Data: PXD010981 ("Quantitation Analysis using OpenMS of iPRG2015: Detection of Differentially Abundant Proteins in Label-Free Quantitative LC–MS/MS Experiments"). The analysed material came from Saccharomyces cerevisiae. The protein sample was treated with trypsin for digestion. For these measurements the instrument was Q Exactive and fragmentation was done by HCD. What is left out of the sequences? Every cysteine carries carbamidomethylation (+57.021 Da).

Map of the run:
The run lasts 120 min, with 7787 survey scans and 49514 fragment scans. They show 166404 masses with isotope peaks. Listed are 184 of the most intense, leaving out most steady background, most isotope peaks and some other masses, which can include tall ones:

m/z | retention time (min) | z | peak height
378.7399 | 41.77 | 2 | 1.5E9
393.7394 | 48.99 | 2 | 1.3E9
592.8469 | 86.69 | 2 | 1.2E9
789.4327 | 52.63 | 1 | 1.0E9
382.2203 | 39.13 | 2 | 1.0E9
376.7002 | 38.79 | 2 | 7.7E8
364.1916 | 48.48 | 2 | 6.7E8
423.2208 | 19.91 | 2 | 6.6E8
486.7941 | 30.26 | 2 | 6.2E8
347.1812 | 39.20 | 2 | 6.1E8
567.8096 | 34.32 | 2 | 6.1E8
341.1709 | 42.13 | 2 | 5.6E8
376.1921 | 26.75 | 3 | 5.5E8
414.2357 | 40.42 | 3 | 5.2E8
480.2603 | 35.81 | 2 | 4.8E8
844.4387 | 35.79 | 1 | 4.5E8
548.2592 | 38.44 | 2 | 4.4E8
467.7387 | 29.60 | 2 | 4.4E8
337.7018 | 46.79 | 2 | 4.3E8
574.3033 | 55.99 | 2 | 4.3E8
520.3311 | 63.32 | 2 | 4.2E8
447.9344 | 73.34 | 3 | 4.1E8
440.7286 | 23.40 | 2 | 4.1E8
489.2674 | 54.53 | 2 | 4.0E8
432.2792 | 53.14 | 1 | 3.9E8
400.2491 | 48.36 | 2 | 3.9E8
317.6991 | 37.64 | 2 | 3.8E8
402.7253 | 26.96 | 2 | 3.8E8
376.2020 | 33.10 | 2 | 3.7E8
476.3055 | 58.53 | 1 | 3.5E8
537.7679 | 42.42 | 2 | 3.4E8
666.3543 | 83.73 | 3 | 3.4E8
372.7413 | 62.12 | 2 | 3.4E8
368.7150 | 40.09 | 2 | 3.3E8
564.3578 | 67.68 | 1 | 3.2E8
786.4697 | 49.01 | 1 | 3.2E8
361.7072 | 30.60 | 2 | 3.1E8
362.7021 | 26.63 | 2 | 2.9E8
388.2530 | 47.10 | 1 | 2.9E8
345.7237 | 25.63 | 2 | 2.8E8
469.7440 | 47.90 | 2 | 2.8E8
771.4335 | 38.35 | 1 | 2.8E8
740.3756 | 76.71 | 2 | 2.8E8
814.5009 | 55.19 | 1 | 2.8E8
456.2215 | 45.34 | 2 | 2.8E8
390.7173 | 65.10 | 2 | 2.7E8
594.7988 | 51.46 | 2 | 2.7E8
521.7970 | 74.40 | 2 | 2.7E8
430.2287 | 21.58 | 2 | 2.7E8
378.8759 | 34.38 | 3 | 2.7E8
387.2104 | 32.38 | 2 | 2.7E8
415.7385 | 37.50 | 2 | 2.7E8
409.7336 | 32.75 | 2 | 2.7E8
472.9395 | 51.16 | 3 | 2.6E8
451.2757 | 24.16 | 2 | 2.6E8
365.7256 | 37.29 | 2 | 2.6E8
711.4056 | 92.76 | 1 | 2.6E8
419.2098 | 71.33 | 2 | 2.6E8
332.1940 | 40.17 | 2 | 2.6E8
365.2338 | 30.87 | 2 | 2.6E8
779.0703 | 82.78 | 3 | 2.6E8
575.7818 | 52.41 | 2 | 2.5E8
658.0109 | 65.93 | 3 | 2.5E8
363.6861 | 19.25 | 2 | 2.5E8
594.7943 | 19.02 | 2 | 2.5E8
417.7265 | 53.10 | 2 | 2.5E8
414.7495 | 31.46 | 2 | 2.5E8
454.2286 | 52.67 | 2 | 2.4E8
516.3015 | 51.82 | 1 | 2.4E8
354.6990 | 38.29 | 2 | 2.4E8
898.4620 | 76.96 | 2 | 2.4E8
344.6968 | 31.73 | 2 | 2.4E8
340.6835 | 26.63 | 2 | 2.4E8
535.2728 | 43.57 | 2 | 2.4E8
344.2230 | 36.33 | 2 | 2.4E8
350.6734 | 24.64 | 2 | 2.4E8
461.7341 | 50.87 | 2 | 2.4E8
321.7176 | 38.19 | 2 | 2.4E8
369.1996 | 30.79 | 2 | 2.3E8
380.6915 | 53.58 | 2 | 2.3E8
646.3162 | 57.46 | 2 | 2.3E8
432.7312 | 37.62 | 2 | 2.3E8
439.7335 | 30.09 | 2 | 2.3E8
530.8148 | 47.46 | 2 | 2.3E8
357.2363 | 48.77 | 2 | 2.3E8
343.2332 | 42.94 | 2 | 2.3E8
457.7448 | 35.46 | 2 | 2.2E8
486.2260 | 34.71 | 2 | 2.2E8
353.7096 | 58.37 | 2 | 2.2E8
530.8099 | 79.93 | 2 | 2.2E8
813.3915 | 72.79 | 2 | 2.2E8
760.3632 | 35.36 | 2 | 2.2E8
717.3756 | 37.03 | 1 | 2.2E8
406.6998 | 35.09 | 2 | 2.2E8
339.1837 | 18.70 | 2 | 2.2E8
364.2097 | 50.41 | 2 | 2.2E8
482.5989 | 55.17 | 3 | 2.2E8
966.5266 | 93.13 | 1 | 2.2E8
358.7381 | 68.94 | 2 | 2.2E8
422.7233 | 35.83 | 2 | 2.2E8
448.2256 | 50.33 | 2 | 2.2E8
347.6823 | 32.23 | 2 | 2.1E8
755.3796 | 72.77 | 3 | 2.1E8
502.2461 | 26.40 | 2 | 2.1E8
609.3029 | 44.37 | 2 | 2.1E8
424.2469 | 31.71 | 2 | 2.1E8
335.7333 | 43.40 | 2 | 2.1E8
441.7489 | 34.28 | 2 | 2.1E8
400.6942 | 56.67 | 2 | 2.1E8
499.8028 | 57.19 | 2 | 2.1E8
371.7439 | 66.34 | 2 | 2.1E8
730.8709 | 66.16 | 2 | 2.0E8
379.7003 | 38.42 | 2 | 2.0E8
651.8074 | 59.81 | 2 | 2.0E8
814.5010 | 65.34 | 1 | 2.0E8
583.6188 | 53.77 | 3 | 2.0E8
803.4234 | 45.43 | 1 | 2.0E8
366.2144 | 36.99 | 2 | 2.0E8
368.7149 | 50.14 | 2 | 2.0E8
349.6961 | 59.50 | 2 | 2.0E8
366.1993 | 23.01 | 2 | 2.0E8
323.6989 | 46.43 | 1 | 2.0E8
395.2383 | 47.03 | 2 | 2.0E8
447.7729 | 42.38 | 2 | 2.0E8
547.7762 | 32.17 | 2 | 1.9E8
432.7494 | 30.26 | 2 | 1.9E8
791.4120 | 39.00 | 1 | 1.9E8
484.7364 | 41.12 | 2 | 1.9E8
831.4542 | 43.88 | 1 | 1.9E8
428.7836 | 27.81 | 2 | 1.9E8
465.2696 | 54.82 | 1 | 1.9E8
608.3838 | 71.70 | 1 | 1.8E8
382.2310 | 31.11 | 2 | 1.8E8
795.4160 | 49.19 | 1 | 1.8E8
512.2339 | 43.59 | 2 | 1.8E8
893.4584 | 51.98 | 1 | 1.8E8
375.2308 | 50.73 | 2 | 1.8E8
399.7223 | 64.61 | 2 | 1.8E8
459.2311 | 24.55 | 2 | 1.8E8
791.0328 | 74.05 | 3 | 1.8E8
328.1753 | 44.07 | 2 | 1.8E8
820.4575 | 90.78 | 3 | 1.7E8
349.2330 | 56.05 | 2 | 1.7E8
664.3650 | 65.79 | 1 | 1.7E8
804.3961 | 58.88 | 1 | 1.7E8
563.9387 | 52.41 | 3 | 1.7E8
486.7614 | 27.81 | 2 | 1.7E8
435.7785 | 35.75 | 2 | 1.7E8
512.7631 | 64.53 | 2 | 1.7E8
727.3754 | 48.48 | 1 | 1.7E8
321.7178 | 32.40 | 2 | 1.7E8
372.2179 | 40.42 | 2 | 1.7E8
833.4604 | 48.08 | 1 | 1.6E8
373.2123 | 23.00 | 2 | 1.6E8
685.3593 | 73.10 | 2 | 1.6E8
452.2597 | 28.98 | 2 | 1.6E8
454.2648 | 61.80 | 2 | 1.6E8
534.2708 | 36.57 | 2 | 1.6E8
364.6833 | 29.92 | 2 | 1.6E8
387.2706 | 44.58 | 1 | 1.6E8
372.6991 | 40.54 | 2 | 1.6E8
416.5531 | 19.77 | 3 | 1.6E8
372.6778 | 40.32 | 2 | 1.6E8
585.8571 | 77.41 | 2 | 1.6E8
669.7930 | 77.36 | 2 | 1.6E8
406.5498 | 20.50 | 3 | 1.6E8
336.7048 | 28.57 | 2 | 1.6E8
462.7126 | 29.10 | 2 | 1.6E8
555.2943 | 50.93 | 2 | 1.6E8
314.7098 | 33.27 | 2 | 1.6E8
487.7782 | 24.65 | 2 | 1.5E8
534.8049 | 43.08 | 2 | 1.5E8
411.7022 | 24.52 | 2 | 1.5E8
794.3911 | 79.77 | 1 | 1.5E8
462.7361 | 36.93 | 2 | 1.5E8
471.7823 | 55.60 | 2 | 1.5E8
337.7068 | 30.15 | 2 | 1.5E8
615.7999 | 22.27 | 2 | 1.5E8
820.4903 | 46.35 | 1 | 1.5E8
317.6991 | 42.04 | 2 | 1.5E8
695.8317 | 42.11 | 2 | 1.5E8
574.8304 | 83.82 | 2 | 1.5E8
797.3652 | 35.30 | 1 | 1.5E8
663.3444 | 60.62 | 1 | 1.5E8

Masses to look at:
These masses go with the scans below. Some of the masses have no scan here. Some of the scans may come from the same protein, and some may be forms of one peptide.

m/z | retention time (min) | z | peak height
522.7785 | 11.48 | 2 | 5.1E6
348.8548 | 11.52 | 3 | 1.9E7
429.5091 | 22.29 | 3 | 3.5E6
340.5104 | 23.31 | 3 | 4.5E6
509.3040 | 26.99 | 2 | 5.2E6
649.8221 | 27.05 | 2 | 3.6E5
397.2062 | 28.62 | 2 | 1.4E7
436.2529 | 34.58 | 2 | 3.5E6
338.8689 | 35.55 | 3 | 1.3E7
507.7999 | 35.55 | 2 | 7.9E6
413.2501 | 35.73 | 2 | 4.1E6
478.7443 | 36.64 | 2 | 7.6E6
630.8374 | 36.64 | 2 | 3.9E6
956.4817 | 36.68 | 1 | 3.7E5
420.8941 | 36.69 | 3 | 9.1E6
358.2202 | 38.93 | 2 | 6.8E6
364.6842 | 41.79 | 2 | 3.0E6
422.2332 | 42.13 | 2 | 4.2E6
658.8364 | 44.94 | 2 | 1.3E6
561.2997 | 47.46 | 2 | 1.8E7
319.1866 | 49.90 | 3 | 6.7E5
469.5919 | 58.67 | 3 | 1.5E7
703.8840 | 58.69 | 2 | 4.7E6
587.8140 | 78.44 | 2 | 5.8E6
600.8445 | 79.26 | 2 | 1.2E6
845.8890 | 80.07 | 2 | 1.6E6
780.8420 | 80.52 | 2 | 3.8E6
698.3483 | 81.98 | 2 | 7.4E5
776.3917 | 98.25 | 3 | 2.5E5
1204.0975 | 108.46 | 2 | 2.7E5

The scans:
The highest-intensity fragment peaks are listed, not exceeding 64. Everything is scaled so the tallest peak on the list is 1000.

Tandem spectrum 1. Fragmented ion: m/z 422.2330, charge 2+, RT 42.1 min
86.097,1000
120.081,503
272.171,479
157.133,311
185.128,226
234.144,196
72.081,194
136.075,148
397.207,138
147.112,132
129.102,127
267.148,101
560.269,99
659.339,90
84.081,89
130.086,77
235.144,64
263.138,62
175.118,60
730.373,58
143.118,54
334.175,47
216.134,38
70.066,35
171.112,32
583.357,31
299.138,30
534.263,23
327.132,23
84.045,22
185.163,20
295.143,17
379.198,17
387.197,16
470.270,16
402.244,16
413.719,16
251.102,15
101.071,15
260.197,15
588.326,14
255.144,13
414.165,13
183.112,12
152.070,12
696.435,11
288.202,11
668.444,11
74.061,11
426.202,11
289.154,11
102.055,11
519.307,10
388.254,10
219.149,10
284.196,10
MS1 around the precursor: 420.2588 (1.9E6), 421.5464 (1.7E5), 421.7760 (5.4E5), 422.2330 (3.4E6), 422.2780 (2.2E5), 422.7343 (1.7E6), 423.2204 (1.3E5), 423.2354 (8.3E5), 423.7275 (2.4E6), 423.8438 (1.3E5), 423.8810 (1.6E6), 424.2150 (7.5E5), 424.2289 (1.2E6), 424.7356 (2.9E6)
Matched peaks:
147.112 y1 +K
234.144 y2 +S
397.207 y3 +Y
560.269 y4 +Y
659.339 y5 +V
730.373 y6 +A
185.128 b2 +LA
284.196 b3 +V
129.102 y1-H2O
130.086 y1-NH3
216.134 y2-H2O
379.198 y3-H2O
157.133 a2
413.719 precursor-NH3²⁺
143.118 AV-CO internal
171.112 AV internal
235.144 VY-CO internal
251.102 YS internal
263.138 VY internal
299.138 YY-CO internal
327.132 YY internal
334.175 AVY internal
414.165 YYS internal
426.202 VYY internal
72.081 immonium V
84.081 immonium K-NH3
86.097 immonium L/I
136.075 immonium Y
Leading candidate: LAVYYSK
Probability correct: 0.99

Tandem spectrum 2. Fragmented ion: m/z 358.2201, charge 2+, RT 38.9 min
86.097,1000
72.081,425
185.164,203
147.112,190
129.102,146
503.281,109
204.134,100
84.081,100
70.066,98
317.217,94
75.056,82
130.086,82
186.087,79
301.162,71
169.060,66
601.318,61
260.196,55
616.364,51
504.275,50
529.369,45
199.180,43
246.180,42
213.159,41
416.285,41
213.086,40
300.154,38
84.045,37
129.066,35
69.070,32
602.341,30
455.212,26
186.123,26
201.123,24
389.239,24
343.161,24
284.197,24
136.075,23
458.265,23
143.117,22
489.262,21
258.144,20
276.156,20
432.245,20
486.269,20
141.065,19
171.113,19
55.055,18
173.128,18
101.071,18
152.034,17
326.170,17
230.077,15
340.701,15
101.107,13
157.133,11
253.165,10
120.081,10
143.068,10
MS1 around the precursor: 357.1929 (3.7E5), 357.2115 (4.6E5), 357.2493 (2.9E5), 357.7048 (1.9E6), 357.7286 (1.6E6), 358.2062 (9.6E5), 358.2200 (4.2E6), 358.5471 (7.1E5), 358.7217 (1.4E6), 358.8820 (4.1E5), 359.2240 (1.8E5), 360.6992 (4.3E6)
Matched peaks:
147.112 y1 +K
204.134 y2 +G
317.217 y3 +L
432.245 y4 +D
503.281 y5 +A
616.364 y6 +L
213.159 b2 +VL
284.197 b3 +A
129.102 y1-H2O
130.086 y1-NH3
186.123 y2-H2O
185.164 a2
143.117 LG-CO internal
171.113 LG internal
300.154 LAD internal
72.081 immonium V
84.081 immonium K-NH3
86.097 immonium L/I
101.107 immonium K
Leading candidate: VLADLGK
Probability correct: 0.95

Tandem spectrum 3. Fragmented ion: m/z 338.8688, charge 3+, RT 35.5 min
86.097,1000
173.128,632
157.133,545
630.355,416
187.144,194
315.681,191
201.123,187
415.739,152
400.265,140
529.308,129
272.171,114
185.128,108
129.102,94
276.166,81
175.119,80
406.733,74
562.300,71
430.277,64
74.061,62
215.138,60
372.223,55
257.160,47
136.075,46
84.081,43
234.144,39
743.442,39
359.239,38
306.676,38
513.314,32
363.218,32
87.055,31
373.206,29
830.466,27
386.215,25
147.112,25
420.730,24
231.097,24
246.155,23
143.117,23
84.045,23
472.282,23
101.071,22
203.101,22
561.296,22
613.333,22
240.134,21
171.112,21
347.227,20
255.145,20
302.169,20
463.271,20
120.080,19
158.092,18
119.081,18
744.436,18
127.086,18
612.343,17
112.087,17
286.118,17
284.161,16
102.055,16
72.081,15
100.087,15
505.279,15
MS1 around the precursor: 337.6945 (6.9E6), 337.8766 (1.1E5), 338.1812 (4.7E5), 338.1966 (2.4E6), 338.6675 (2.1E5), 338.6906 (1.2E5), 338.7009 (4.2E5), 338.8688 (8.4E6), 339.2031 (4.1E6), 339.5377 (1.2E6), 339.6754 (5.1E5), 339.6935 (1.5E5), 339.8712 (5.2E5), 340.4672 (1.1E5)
Matched peaks:
175.119 y1 +R
272.171 y2 +P
400.265 y3 +K
529.308 y4 +E
630.355 y5 +T
315.681 y5²⁺
830.466 y7 +SL
415.739 y7²⁺
472.282 y8²⁺ +L
185.128 b2 +AL
158.092 y1-NH3
255.145 y2-NH3
612.343 y5-H2O
613.333 y5-NH3
306.676 y5-H2O²⁺
406.733 y7-H2O²⁺
463.271 y8-H2O²⁺
157.133 a2
173.128 LS-CO internal
187.144 LT-CO internal
201.123 LS internal
203.101 TE-CO internal
215.138 LT internal
231.097 TE internal
284.161 SLT-H2O internal
302.169 SLT internal
74.061 immonium T
84.045 immonium E-H2O
84.081 immonium K-NH3
86.097 immonium L/I
102.055 immonium E
112.087 immonium R-NH3
Leading candidate: ALSLTEKPR
Probability correct: 0.99

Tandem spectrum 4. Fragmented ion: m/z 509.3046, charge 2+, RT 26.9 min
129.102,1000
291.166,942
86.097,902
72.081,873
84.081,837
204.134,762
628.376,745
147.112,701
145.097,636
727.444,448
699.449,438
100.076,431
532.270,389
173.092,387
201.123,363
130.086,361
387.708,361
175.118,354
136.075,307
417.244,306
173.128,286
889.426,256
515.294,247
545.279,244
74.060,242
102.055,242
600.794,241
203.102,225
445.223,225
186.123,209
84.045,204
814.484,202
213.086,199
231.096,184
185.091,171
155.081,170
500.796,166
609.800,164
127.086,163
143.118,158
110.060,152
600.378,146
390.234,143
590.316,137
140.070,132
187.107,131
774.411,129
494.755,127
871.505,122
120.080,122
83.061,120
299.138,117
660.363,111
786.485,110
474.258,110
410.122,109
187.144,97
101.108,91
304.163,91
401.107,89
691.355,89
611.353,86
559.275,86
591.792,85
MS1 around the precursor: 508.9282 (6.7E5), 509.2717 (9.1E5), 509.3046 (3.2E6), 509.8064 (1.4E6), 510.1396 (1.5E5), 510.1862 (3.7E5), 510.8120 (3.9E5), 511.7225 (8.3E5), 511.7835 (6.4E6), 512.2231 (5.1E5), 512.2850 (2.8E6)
Matched peaks:
147.112 y1 +K
204.134 y2 +G
291.166 y3 +S
390.234 y4 +V
515.294 b5
628.376 b6 +L
727.444 b7 +V
814.484 b8 +S
871.505 b9 +G
129.102 y1-H2O
130.086 y1-NH3
186.123 y2-H2O
187.107 y2-NH3
611.353 b6-NH3
600.378 a6
699.449 a7
786.485 a8
500.796 precursor-NH3²⁺
72.081 immonium V
74.060 immonium T
84.081 immonium K-NH3
86.097 immonium L/I
101.108 immonium K
Leading candidate: RVTSALVSGK
Probability correct: 0.99

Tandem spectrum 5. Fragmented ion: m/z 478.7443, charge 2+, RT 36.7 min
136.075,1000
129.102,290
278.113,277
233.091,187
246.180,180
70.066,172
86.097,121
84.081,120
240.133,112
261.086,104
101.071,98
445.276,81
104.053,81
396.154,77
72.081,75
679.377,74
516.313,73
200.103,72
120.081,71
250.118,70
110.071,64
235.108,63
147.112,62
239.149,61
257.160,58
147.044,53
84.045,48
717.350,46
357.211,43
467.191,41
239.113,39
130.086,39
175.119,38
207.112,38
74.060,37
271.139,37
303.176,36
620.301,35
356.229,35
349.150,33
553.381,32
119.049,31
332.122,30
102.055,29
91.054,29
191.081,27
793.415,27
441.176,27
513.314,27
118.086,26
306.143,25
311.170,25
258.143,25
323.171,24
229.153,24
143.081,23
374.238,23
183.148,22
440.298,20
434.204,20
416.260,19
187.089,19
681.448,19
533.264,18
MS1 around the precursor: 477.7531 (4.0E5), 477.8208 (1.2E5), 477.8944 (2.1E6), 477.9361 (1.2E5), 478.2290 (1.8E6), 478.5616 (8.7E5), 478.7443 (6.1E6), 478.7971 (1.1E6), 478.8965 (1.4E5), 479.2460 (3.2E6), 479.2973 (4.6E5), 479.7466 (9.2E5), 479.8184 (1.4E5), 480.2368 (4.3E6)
Matched peaks:
118.086 y1 +V
246.180 y2 +K
374.238 y3 +Q
445.276 y4 +A
516.313 y5 +A
679.377 y6 +Y
793.415 y7 +N
278.113 b2 +YN
441.176 b3 +Y
229.153 y2-NH3
356.229 y3-H2O
357.211 y3-NH3
261.086 b2-NH3
250.118 a2
143.081 AA internal
200.103 AQ internal
207.112 YA-CO internal
235.108 YA internal
257.160 QK internal
271.139 AAQ internal
306.143 YAA internal
349.150 NYA internal
434.204 YAAQ internal
72.081 immonium V
84.045 immonium Q-NH3
84.081 immonium K-NH3
101.071 immonium Q
136.075 immonium Y
Leading candidate: YNYAAQKV
Probability correct: 0.99

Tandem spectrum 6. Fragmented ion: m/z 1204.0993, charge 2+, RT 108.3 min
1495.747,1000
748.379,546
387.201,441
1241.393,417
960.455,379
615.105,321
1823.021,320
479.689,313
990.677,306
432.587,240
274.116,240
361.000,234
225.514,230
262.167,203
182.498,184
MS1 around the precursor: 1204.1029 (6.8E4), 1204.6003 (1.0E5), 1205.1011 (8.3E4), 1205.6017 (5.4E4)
Matched peaks:
960.455 y8
1495.747 y13
748.379 y13²⁺
274.116 b2 +SW
387.201 b3 +L
Leading candidate: SWLIDPAEPPEVLPELTEDEK
Probability correct: 0.60

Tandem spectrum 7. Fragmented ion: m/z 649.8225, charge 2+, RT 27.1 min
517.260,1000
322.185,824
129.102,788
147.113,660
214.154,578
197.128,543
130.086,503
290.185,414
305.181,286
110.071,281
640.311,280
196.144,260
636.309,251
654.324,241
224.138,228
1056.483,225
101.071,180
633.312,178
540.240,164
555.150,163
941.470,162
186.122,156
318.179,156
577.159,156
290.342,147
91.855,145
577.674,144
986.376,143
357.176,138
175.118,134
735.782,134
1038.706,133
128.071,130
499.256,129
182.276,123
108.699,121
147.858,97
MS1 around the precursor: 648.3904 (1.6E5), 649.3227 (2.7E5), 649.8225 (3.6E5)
Matched peaks: -
Leading candidate: none found

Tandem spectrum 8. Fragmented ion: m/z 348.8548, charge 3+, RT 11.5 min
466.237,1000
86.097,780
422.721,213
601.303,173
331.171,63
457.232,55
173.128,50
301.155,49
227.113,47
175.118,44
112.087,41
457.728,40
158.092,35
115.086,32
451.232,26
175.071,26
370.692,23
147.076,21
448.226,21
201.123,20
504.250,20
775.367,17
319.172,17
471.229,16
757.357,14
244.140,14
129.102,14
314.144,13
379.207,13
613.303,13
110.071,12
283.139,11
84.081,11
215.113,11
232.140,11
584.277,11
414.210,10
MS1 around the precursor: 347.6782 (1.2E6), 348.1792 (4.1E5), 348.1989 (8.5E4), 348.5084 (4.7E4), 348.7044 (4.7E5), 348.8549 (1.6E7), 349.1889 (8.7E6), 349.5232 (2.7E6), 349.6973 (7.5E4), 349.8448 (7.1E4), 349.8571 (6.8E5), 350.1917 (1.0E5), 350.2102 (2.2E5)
Matched peaks:
175.118 y1 +R
232.140 y2 +G
319.172 y3 +S
504.250 y5 +GQ
601.303 y6 +P
301.155 y6²⁺
379.207 y7²⁺ +R
422.721 y8²⁺ +S
466.237 y9²⁺ +S
201.123 b2 +IS
158.092 y1-NH3
215.113 y2-NH3
584.277 y6-NH3
370.692 y7-NH3²⁺
414.210 y8-NH3²⁺
457.232 y9-H2O²⁺
457.728 y9-NH3²⁺
173.128 a2
147.076 SS-CO internal
175.071 SS internal
244.140 SR internal
283.139 PGQ internal
331.171 SSR internal
86.097 immonium L/I
112.087 immonium R-NH3
Leading candidate: ISSRPGQSGR
Probability correct: 0.99

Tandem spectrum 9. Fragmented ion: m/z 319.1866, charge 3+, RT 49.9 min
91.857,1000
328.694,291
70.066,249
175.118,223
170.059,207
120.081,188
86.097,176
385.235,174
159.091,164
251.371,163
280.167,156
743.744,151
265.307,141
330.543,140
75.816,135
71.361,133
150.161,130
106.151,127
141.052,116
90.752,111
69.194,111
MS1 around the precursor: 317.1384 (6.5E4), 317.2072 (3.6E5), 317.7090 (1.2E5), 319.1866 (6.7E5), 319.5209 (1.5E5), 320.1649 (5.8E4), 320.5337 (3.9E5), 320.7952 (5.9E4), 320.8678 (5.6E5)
Matched peaks:
175.118 y1 +R
280.167 y4²⁺ +LRD
328.694 y5²⁺ +P
385.235 y6²⁺ +L
70.066 immonium P
86.097 immonium L/I
159.091 immonium W
Leading candidate: WLPLRDR
Probability correct: 0.99

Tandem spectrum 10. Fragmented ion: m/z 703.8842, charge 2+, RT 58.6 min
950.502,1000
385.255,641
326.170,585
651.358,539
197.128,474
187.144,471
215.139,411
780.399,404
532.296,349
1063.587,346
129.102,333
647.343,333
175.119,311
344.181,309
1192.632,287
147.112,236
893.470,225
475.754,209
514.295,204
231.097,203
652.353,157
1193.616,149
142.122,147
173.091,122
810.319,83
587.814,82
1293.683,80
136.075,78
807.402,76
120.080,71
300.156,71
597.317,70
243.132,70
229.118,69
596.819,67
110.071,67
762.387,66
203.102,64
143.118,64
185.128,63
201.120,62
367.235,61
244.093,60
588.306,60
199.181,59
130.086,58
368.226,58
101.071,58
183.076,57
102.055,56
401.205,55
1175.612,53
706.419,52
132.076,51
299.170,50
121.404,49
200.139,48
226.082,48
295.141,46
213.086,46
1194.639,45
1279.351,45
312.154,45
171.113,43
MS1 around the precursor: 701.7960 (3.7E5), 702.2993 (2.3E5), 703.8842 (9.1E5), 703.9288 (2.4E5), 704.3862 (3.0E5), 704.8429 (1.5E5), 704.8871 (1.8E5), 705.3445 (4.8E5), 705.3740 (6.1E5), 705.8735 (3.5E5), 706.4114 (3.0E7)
Matched peaks:
175.119 y1 +R
385.255 y3 +PL
651.358 y5 +HE
780.399 y6 +E
950.502 y8 +GL
475.754 y8²⁺
1063.587 y9 +L
532.296 y9²⁺
1192.632 y10 +E
596.819 y10²⁺
1293.683 y11 +T
647.343 y11²⁺
215.139 b2 +IT
344.181 b3 +E
893.470 b8
368.226 y3-NH3
762.387 y6-H2O
1175.612 y10-NH3
587.814 y10-H2O²⁺
588.306 y10-NH3²⁺
197.128 b2-H2O
326.170 b3-H2O
187.144 a2
143.118 LG-CO internal
171.113 LG internal
203.102 TE-CO internal
213.086 TE-H2O internal
231.097 TE internal
243.132 EL internal
300.156 ELG internal
401.205 TELG internal
102.055 immonium E
110.071 immonium H
597.317 y10²⁺ iso1
Leading candidate: ITELGLEHEPLR
Probability correct: 0.99

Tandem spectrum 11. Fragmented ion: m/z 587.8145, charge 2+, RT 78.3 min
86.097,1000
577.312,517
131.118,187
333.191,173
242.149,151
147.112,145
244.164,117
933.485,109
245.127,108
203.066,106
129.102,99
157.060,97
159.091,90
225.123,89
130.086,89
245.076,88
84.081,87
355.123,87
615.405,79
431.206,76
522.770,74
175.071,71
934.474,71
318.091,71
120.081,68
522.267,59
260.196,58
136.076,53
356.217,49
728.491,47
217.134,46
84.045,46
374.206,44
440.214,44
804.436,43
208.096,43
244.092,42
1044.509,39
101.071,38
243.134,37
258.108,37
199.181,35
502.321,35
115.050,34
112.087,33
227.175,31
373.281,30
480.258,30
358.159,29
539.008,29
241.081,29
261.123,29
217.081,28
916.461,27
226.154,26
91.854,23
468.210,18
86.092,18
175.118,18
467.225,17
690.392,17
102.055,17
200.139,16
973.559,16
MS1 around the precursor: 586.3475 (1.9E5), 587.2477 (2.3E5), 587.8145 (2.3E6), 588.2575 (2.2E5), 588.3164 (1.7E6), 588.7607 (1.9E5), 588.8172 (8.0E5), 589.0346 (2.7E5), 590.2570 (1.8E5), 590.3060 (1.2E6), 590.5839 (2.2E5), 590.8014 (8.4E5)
Matched peaks:
147.112 y1 +K
333.191 y2 +W
480.258 y3 +F
577.312 y4 +P
690.392 y5 +I
804.436 y6 +N
933.485 y7 +E
242.149 b2 +IQ
129.102 y1-H2O
130.086 y1-NH3
916.461 y7-NH3
1044.509 y8-NH3
522.267 y8-H2O²⁺
225.123 b2-NH3
467.225 b4-H2O
468.210 b4-NH3
217.134 PF-CO internal
244.092 EN internal
245.127 PF internal
258.108 QE internal
431.206 PFW internal
84.045 immonium E-H2O
84.081 immonium K-NH3
86.097 immonium L/I
101.071 immonium Q
102.055 immonium E
120.081 immonium F
159.091 immonium W
522.770 y8-H2O²⁺ iso1
Leading candidate: IQENIPFWK
Probability correct: 0.99

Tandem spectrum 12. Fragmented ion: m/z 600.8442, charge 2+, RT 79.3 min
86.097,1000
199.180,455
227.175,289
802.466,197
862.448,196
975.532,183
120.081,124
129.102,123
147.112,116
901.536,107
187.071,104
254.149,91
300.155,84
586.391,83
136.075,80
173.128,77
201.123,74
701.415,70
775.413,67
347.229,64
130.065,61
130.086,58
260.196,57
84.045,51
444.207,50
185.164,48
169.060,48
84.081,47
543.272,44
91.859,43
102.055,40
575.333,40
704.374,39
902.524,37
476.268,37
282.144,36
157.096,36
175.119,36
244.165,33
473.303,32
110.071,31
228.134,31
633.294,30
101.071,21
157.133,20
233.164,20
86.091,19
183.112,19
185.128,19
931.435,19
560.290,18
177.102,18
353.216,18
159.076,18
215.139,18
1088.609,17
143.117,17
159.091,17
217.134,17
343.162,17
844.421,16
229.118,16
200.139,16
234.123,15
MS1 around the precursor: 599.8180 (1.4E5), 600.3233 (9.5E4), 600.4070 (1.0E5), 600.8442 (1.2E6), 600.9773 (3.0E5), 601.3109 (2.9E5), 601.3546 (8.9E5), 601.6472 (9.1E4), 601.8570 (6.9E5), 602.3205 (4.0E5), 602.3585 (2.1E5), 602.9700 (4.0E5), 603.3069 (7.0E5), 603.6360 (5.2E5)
Matched peaks:
147.112 y1 +K
260.196 y2 +L
473.303 y4 +NV
586.391 y5 +L
701.415 y6 +D
802.466 y7 +T
901.536 y8 +V
187.071 b2 +EG
300.155 b3 +I
129.102 y1-H2O
130.086 y1-NH3
169.060 b2-H2O
282.144 b3-H2O
102.055 a1
159.076 a2
173.128 VT-CO internal
183.112 VT-H2O internal
200.139 LN-CO internal
201.123 VT internal
228.134 LN internal
229.118 DL internal
343.162 DLN internal
444.207 TDLN internal
84.045 immonium E-H2O
84.081 immonium K-NH3
86.097 immonium L/I
Leading candidate: EGIVTDLNVLK
Probability correct: 0.99

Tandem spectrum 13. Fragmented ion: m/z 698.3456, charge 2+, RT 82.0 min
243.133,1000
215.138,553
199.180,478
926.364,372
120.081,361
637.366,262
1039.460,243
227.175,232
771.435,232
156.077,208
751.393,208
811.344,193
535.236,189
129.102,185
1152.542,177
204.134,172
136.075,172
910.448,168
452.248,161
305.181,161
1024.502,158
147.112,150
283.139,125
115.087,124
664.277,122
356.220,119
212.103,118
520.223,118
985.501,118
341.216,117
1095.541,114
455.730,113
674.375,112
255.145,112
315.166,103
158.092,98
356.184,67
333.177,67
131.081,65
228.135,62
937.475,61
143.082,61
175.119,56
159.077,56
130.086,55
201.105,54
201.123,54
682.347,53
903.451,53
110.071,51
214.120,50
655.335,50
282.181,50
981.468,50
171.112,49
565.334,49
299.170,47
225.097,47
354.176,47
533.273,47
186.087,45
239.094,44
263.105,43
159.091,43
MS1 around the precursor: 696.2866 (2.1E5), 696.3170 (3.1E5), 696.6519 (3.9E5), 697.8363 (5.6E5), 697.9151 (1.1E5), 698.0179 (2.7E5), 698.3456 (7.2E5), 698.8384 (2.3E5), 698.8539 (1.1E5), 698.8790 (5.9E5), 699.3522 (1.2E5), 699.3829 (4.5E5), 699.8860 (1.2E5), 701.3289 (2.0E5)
Matched peaks:
147.112 y1 +K
204.134 y2 +G
305.181 y3 +T
452.248 y4 +F
565.334 y5 +L
751.393 y7 +GE
937.475 y8 +W
1024.502 y9 +S
1095.541 y10 +A
143.082 b2 +AA
129.102 y1-H2O
130.086 y1-NH3
283.139 b4-H2O
354.176 b5-H2O
115.087 a2
120.081 immonium F
159.091 immonium W
Leading candidate: AAGTASWGELFTGK
Probability correct: 0.99

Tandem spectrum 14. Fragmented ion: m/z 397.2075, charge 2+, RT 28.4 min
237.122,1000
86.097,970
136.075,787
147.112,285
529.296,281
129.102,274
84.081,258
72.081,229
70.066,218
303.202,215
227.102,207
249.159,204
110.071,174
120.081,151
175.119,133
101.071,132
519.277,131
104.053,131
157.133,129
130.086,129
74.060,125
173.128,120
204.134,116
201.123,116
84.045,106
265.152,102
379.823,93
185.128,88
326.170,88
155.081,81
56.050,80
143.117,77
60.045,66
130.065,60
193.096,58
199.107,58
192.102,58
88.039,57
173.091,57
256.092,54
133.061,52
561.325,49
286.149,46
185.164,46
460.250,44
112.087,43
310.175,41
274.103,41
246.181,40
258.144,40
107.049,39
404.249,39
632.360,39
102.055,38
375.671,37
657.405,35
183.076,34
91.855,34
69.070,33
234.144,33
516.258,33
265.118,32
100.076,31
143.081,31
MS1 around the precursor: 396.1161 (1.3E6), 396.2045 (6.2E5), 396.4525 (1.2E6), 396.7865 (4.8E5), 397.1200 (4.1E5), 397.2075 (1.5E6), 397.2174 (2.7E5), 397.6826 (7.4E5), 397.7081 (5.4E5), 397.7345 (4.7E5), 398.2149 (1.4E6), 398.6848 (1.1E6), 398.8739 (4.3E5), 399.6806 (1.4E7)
Matched peaks:
147.112 y1 +K
204.134 y2 +G
303.202 y3 +V
529.296 y5 +PE
265.152 y5²⁺
265.118 b2 +TY
129.102 y1-H2O
130.086 y1-NH3
74.060 a1
237.122 a2
199.107 PE-CO internal
227.102 PE internal
326.170 PEV internal
70.066 immonium P
72.081 immonium V
84.045 immonium E-H2O
84.081 immonium K-NH3
102.055 immonium E
136.075 immonium Y
Leading candidate: TYPEVGK
Probability correct: 0.85

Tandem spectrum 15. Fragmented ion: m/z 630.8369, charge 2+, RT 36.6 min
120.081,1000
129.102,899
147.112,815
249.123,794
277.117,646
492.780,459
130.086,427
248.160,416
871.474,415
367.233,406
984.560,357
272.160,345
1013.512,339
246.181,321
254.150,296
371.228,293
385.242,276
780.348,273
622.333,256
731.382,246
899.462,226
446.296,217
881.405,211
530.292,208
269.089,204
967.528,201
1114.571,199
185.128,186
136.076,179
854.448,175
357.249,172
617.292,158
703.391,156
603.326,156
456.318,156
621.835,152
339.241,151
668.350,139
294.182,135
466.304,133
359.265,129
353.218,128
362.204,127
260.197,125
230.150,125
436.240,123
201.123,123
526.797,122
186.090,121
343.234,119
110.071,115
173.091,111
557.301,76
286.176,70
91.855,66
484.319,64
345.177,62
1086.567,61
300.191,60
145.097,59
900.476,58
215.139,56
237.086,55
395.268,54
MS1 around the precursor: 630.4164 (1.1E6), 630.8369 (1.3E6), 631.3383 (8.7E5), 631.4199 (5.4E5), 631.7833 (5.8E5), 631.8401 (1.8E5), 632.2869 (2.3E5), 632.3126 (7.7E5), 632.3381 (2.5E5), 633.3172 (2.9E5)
Matched peaks:
147.112 y1 +K
248.160 y2 +T
362.204 y3 +N
530.292 y5 +PA
871.474 y8 +GRQ
436.240 y8²⁺
984.560 y9 +L
492.780 y9²⁺
557.301 y10²⁺ +E
277.117 b2 +FE
603.326 b5 +LGR
731.382 b6 +Q
899.462 b8 +PA
1013.512 b9 +N
1114.571 b10 +T
129.102 y1-H2O
130.086 y1-NH3
230.150 y2-H2O
345.177 y3-NH3
854.448 y8-NH3
967.528 y9-NH3
249.123 a2
703.391 a6
1086.567 a10
621.835 precursor-H2O²⁺
622.333 precursor-NH3²⁺
120.081 immonium F
Leading candidate: FELGRQPANTK
Probability correct: 0.99

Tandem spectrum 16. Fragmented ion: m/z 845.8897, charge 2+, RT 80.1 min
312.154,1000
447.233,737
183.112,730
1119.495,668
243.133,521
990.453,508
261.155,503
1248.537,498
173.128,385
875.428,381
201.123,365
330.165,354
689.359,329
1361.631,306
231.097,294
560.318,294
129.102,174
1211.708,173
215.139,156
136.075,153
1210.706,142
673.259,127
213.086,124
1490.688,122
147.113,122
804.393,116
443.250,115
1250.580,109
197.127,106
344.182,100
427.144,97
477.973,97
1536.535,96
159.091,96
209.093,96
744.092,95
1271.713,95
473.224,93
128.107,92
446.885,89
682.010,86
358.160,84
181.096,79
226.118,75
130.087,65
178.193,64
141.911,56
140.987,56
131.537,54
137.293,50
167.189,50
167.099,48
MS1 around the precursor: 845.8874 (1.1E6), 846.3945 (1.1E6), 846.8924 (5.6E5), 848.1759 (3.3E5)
Matched peaks:
147.113 y1 +K
261.155 y2 +N
447.233 y3 +W
560.318 y4 +L
689.359 y5 +E
804.393 y6 +D
875.428 y7 +A
990.453 y8 +D
1119.495 y9 +E
1248.537 y10 +E
1361.631 y11 +L
201.123 b2 +VT
330.165 b3 +E
443.250 b4 +L
129.102 y1-H2O
130.087 y1-NH3
183.112 b2-H2O
312.154 b3-H2O
173.128 a2
213.086 TE-H2O internal
215.139 EL-CO internal
231.097 TE internal
243.133 EL internal
344.182 TEL internal
358.160 DEL internal
473.224 TELE internal
159.091 immonium W
Leading candidate: VTELEEDADELWNK
Probability correct: 0.99

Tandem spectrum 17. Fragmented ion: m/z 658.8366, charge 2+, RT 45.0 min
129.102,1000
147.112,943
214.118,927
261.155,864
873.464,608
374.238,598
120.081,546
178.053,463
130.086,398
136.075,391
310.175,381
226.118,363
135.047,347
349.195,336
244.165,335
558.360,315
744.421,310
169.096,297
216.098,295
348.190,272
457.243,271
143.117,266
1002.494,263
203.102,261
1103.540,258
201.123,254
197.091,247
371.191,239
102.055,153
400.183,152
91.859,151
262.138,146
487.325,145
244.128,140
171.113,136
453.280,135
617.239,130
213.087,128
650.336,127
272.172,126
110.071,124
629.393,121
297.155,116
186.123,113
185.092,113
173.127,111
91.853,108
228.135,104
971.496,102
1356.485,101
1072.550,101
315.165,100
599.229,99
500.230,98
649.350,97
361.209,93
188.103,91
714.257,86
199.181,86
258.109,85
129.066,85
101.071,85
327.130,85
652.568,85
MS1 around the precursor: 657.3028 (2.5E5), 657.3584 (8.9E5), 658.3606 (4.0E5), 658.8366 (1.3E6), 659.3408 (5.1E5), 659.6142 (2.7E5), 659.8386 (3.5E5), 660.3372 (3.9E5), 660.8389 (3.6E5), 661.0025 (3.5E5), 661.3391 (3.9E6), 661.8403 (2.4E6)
Matched peaks:
147.112 y1 +K
261.155 y2 +N
374.238 y3 +I
487.325 y4 +I
558.360 y5 +A
629.393 y6 +A
744.421 y7 +D
873.464 y8 +E
214.118 b2 +VN
315.165 b3 +T
129.102 y1-H2O
130.086 y1-NH3
244.128 y2-NH3
197.091 b2-NH3
297.155 b3-H2O
186.123 a2
188.103 NT-CO internal
216.098 NT internal
228.135 IN internal
258.109 DAA internal
371.191 DAAI internal
102.055 immonium E
Leading candidate: VNTEEDAAIINK
Probability correct: 0.99

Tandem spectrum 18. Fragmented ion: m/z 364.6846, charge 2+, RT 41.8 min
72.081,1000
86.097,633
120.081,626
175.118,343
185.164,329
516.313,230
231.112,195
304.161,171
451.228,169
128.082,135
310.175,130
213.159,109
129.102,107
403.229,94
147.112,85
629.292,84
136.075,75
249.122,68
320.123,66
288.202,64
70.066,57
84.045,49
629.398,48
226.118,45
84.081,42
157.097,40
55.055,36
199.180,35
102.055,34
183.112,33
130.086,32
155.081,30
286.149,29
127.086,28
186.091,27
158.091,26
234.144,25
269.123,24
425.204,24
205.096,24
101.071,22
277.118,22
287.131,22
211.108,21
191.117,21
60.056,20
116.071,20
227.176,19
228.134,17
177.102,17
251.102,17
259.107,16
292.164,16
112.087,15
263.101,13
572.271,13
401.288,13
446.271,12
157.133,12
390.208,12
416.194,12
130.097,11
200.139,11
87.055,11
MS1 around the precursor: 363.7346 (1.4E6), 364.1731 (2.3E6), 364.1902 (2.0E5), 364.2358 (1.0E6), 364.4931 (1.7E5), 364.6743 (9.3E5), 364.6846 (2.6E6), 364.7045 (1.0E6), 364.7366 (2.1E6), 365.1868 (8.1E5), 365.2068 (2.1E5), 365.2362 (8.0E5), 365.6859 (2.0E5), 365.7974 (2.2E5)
Matched peaks: -
Leading candidate: unknown

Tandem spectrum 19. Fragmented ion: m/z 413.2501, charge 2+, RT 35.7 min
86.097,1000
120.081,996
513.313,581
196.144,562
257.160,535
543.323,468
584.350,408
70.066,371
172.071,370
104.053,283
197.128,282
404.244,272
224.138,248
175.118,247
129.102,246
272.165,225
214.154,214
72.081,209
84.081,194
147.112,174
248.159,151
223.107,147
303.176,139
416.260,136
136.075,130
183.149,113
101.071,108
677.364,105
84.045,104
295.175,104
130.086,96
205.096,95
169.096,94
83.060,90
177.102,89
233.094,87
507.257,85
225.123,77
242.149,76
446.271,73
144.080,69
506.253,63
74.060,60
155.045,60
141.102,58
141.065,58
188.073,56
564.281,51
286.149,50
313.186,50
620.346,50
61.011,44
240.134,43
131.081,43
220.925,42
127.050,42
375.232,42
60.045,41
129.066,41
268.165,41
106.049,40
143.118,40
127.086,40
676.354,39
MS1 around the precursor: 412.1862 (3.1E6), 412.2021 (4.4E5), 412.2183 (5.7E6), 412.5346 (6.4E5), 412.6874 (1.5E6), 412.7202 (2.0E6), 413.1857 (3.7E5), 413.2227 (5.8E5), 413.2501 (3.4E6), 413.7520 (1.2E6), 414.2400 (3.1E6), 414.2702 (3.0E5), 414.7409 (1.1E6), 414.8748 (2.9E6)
Matched peaks:
175.118 y1 +R
303.176 y2 +Q
416.260 y3 +I
513.313 y4 +P
257.160 y4²⁺
584.350 y5 +A
242.149 b2 +QL
313.186 b3 +A
286.149 y2-NH3
224.138 b2-H2O
225.123 b2-NH3
295.175 b3-H2O
101.071 a1
214.154 a2
404.244 precursor-H2O²⁺
141.102 AP-CO internal
169.096 AP internal
70.066 immonium P
84.045 immonium Q-NH3
86.097 immonium L/I
Leading candidate: QLAPIQR
Probability correct: 0.99

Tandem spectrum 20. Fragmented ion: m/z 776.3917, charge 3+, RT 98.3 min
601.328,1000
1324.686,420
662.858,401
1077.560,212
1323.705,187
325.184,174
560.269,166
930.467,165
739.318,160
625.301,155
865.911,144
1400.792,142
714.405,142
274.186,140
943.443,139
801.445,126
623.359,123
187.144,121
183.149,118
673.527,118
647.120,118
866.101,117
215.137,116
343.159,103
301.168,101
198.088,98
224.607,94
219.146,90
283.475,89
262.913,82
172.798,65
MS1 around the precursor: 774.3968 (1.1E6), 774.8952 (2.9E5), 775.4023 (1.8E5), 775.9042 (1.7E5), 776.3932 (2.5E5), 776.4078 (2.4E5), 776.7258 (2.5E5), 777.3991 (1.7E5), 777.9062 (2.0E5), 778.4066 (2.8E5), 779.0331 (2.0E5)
Matched peaks:
274.186 y2 +VR
601.328 y5 +PTE
301.168 y5²⁺
714.405 y6 +I
801.445 y7 +S
1077.560 y9 +FE
343.159 b3 +NDL
739.318 b6 +VHC
560.269 b10-H2O²⁺
Leading candidate: NDLVHCPSITLFESIPTEVR
Probability correct: 0.90

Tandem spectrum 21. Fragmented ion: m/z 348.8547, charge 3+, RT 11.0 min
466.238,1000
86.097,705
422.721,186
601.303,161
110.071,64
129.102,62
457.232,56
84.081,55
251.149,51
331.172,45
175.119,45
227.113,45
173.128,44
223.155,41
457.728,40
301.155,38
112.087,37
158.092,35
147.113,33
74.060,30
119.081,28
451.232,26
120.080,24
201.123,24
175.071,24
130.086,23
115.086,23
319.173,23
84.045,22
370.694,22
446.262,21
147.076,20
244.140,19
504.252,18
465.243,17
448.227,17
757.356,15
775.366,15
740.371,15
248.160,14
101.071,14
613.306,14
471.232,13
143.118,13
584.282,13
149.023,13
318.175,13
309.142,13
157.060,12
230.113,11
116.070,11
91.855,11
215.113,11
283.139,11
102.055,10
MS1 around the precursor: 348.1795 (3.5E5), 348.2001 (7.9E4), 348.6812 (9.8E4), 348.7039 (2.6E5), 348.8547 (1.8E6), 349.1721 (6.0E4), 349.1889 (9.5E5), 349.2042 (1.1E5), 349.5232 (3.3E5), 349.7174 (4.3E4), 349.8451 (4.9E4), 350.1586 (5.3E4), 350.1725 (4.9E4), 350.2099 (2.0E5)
The same precursor as scan 8. The peaks in common include that scan's b2, y1, y3, y5, y6, y6²⁺, y8²⁺ and y9²⁺.
Matched peaks:
175.119 y1 +R
319.173 y3 +SG
504.252 y5 +GQ
601.303 y6 +P
301.155 y6²⁺
422.721 y8²⁺ +SR
466.238 y9²⁺ +S
201.123 b2 +IS
158.092 y1-NH3
215.113 y2-NH3
584.282 y6-NH3
740.371 y7-NH3
370.694 y7-NH3²⁺
457.232 y9-H2O²⁺
457.728 y9-NH3²⁺
173.128 a2
147.076 SS-CO internal
157.060 SS-H2O internal
175.071 SS internal
244.140 SR internal
283.139 PGQ internal
331.172 SSR internal
84.045 immonium Q-NH3
86.097 immonium L/I
101.071 immonium Q
112.087 immonium R-NH3
Leading candidate: ISSRPGQSGR
Probability correct: 0.99

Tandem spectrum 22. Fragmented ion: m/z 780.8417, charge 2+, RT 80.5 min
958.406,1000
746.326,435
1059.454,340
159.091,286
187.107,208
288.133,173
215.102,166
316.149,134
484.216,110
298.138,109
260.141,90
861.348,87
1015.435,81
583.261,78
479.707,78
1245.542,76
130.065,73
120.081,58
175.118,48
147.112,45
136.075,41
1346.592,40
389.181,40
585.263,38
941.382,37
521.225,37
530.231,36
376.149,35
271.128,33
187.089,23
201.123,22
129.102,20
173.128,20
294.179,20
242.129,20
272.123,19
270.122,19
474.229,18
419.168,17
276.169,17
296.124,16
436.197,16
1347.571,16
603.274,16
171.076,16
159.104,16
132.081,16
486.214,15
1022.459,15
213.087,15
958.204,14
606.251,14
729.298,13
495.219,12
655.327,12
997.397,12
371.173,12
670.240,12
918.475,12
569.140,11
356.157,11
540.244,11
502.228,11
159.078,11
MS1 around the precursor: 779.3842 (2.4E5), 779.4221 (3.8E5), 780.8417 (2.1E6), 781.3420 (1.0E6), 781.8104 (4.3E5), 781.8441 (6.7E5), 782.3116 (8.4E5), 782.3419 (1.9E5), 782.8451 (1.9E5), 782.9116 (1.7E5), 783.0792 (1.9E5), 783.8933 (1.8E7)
Matched peaks:
175.118 y1 +R
276.169 y2 +T
436.197 y3 +C
583.261 y4 +F
746.326 y5 +Y
861.348 y6 +D
958.406 y7 +P
479.707 y7²⁺
1059.454 y8 +T
530.231 y8²⁺
1245.542 y9 +W
1346.592 y10 +T
215.102 b2 +DV
316.149 b3 +T
502.228 b4 +W
603.274 b5 +T
419.168 y3-NH3
729.298 y5-NH3
941.382 y7-NH3
521.225 y8-H2O²⁺
298.138 b3-H2O
484.216 b4-H2O
585.263 b5-H2O
187.107 a2
474.229 a4
173.128 VT-CO internal
201.123 VT internal
213.087 PD internal
260.141 TW-CO internal
270.122 TW-H2O internal
288.133 TW internal
371.173 TWT-H2O internal
376.149 PDY internal
389.181 TWT internal
120.081 immonium F
136.075 immonium Y
159.091 immonium W
Leading candidate: DVTWTPDYFCTR
Probability correct: 0.99

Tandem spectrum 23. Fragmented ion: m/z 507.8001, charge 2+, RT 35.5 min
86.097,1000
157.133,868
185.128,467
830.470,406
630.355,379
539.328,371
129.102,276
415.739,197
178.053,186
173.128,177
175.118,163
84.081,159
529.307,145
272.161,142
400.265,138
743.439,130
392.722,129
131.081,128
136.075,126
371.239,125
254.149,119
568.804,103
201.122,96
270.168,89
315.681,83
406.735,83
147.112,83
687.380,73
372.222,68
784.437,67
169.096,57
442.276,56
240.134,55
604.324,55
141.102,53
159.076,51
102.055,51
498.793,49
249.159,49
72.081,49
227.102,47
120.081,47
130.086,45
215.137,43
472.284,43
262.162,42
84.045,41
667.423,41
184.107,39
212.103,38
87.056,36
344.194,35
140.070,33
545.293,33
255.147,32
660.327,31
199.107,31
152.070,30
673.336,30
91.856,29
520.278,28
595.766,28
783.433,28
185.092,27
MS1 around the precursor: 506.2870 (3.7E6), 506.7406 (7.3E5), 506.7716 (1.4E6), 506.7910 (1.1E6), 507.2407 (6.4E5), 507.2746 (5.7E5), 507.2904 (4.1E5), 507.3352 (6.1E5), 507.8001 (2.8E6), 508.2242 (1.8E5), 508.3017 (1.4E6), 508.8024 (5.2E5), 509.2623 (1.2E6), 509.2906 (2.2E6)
Same neutral mass as scan 3, in a different charge state and at about the same time. Recurring here: that scan's y1, y3, y4, y5, y5²⁺, y7, y7²⁺ and y8²⁺.
Matched peaks:
175.118 y1 +R
400.265 y3 +KP
529.307 y4 +E
630.355 y5 +T
315.681 y5²⁺
830.470 y7 +SL
415.739 y7²⁺
472.284 y8²⁺ +L
185.128 b2 +AL
272.161 b3 +S
372.222 b7²⁺
255.147 y2-NH3
406.735 y7-H2O²⁺
254.149 b3-H2O
157.133 a2
498.793 precursor-H2O²⁺
173.128 LS-CO internal
201.122 LS internal
215.137 LT internal
84.045 immonium E-H2O
84.081 immonium K-NH3
86.097 immonium L/I
102.055 immonium E
Leading candidate: ALSLTEKPR
Probability correct: 0.99

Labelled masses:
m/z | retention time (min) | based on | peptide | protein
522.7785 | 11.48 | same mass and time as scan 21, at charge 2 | ISSRPGQSGR | RPS8A
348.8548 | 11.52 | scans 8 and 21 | ISSRPGQSGR | RPS8A
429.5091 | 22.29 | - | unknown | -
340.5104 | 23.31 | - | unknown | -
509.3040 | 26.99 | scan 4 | RVTSALVSGK | KTR3
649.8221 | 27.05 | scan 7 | unknown | -
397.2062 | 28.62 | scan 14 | TYPEVGK | YDL124W
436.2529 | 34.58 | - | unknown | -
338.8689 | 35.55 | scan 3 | ALSLTEKPR | YDL124W
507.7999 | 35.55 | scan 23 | ALSLTEKPR | YDL124W
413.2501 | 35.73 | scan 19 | QLAPIQR | DBP10
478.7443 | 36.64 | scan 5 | YNYAAQKV | YDL124W
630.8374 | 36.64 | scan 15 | FELGRQPANTK | RPS8A
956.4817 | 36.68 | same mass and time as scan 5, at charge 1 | YNYAAQKV | YDL124W
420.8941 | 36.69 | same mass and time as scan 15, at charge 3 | FELGRQPANTK | RPS8A
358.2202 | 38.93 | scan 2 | VLADLGK | SRP54
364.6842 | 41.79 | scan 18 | unknown | -
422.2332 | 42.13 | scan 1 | LAVYYSK | SRP54
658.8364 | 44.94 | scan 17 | VNTEEDAAIINK | BUD3
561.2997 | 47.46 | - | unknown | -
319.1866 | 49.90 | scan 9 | WLPLRDR | SRP72
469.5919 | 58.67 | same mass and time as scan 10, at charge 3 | ITELGLEHEPLR | YDL124W
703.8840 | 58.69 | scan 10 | ITELGLEHEPLR | YDL124W
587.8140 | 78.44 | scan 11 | IQENIPFWK | SRP72
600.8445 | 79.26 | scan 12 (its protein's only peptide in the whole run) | EGIVTDLNVLK | INA22 (rests on one peptide)
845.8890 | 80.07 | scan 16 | VTELEEDADELWNK | NSA1
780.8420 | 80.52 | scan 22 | DVTWTPDYFCTR | KTR3
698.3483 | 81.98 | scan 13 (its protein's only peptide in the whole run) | AAGTASWGELFTGK | HXT1 (rests on one peptide)
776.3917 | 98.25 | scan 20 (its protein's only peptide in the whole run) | NDLVHCPSITLFESIPTEVR | YER189W (or a close relative) (rests on one peptide)
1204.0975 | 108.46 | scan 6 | SWLIDPAEPPEVLPELTEDEK (uncertain) | GLO2, if the peptide is right

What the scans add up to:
- Scans 1 and 2: 2 peptides of Signal recognition particle subunit SRP54 (SRP54, P20424). These scans cover residues 2-8 and 129-135 of its 541 residues.
- Scans 3, 5, 10, 14 and 23: 4 peptides of NADPH-dependent alpha-keto amide reductase (YDL124W, Q07551). These scans cover residues 66-81, 284-295 and 305-312 of its 312 residues.
- Scans 4 and 22: 2 peptides of Probable mannosyltransferase KTR3 (KTR3, P38130). These scans cover residues 135-144 and 379-390 of its 404 residues.
- Scans 8, 15 and 21: 2 peptides of Small ribosomal subunit protein eS8A (RPS8A, P0CX39). These scans cover residues 27-37 and 169-178 of its 200 residues.
- Scans 9 and 11: 2 peptides of Signal recognition particle subunit SRP72 (SRP72, P38688). These scans cover residues 458-466 and 584-590 of its 640 residues.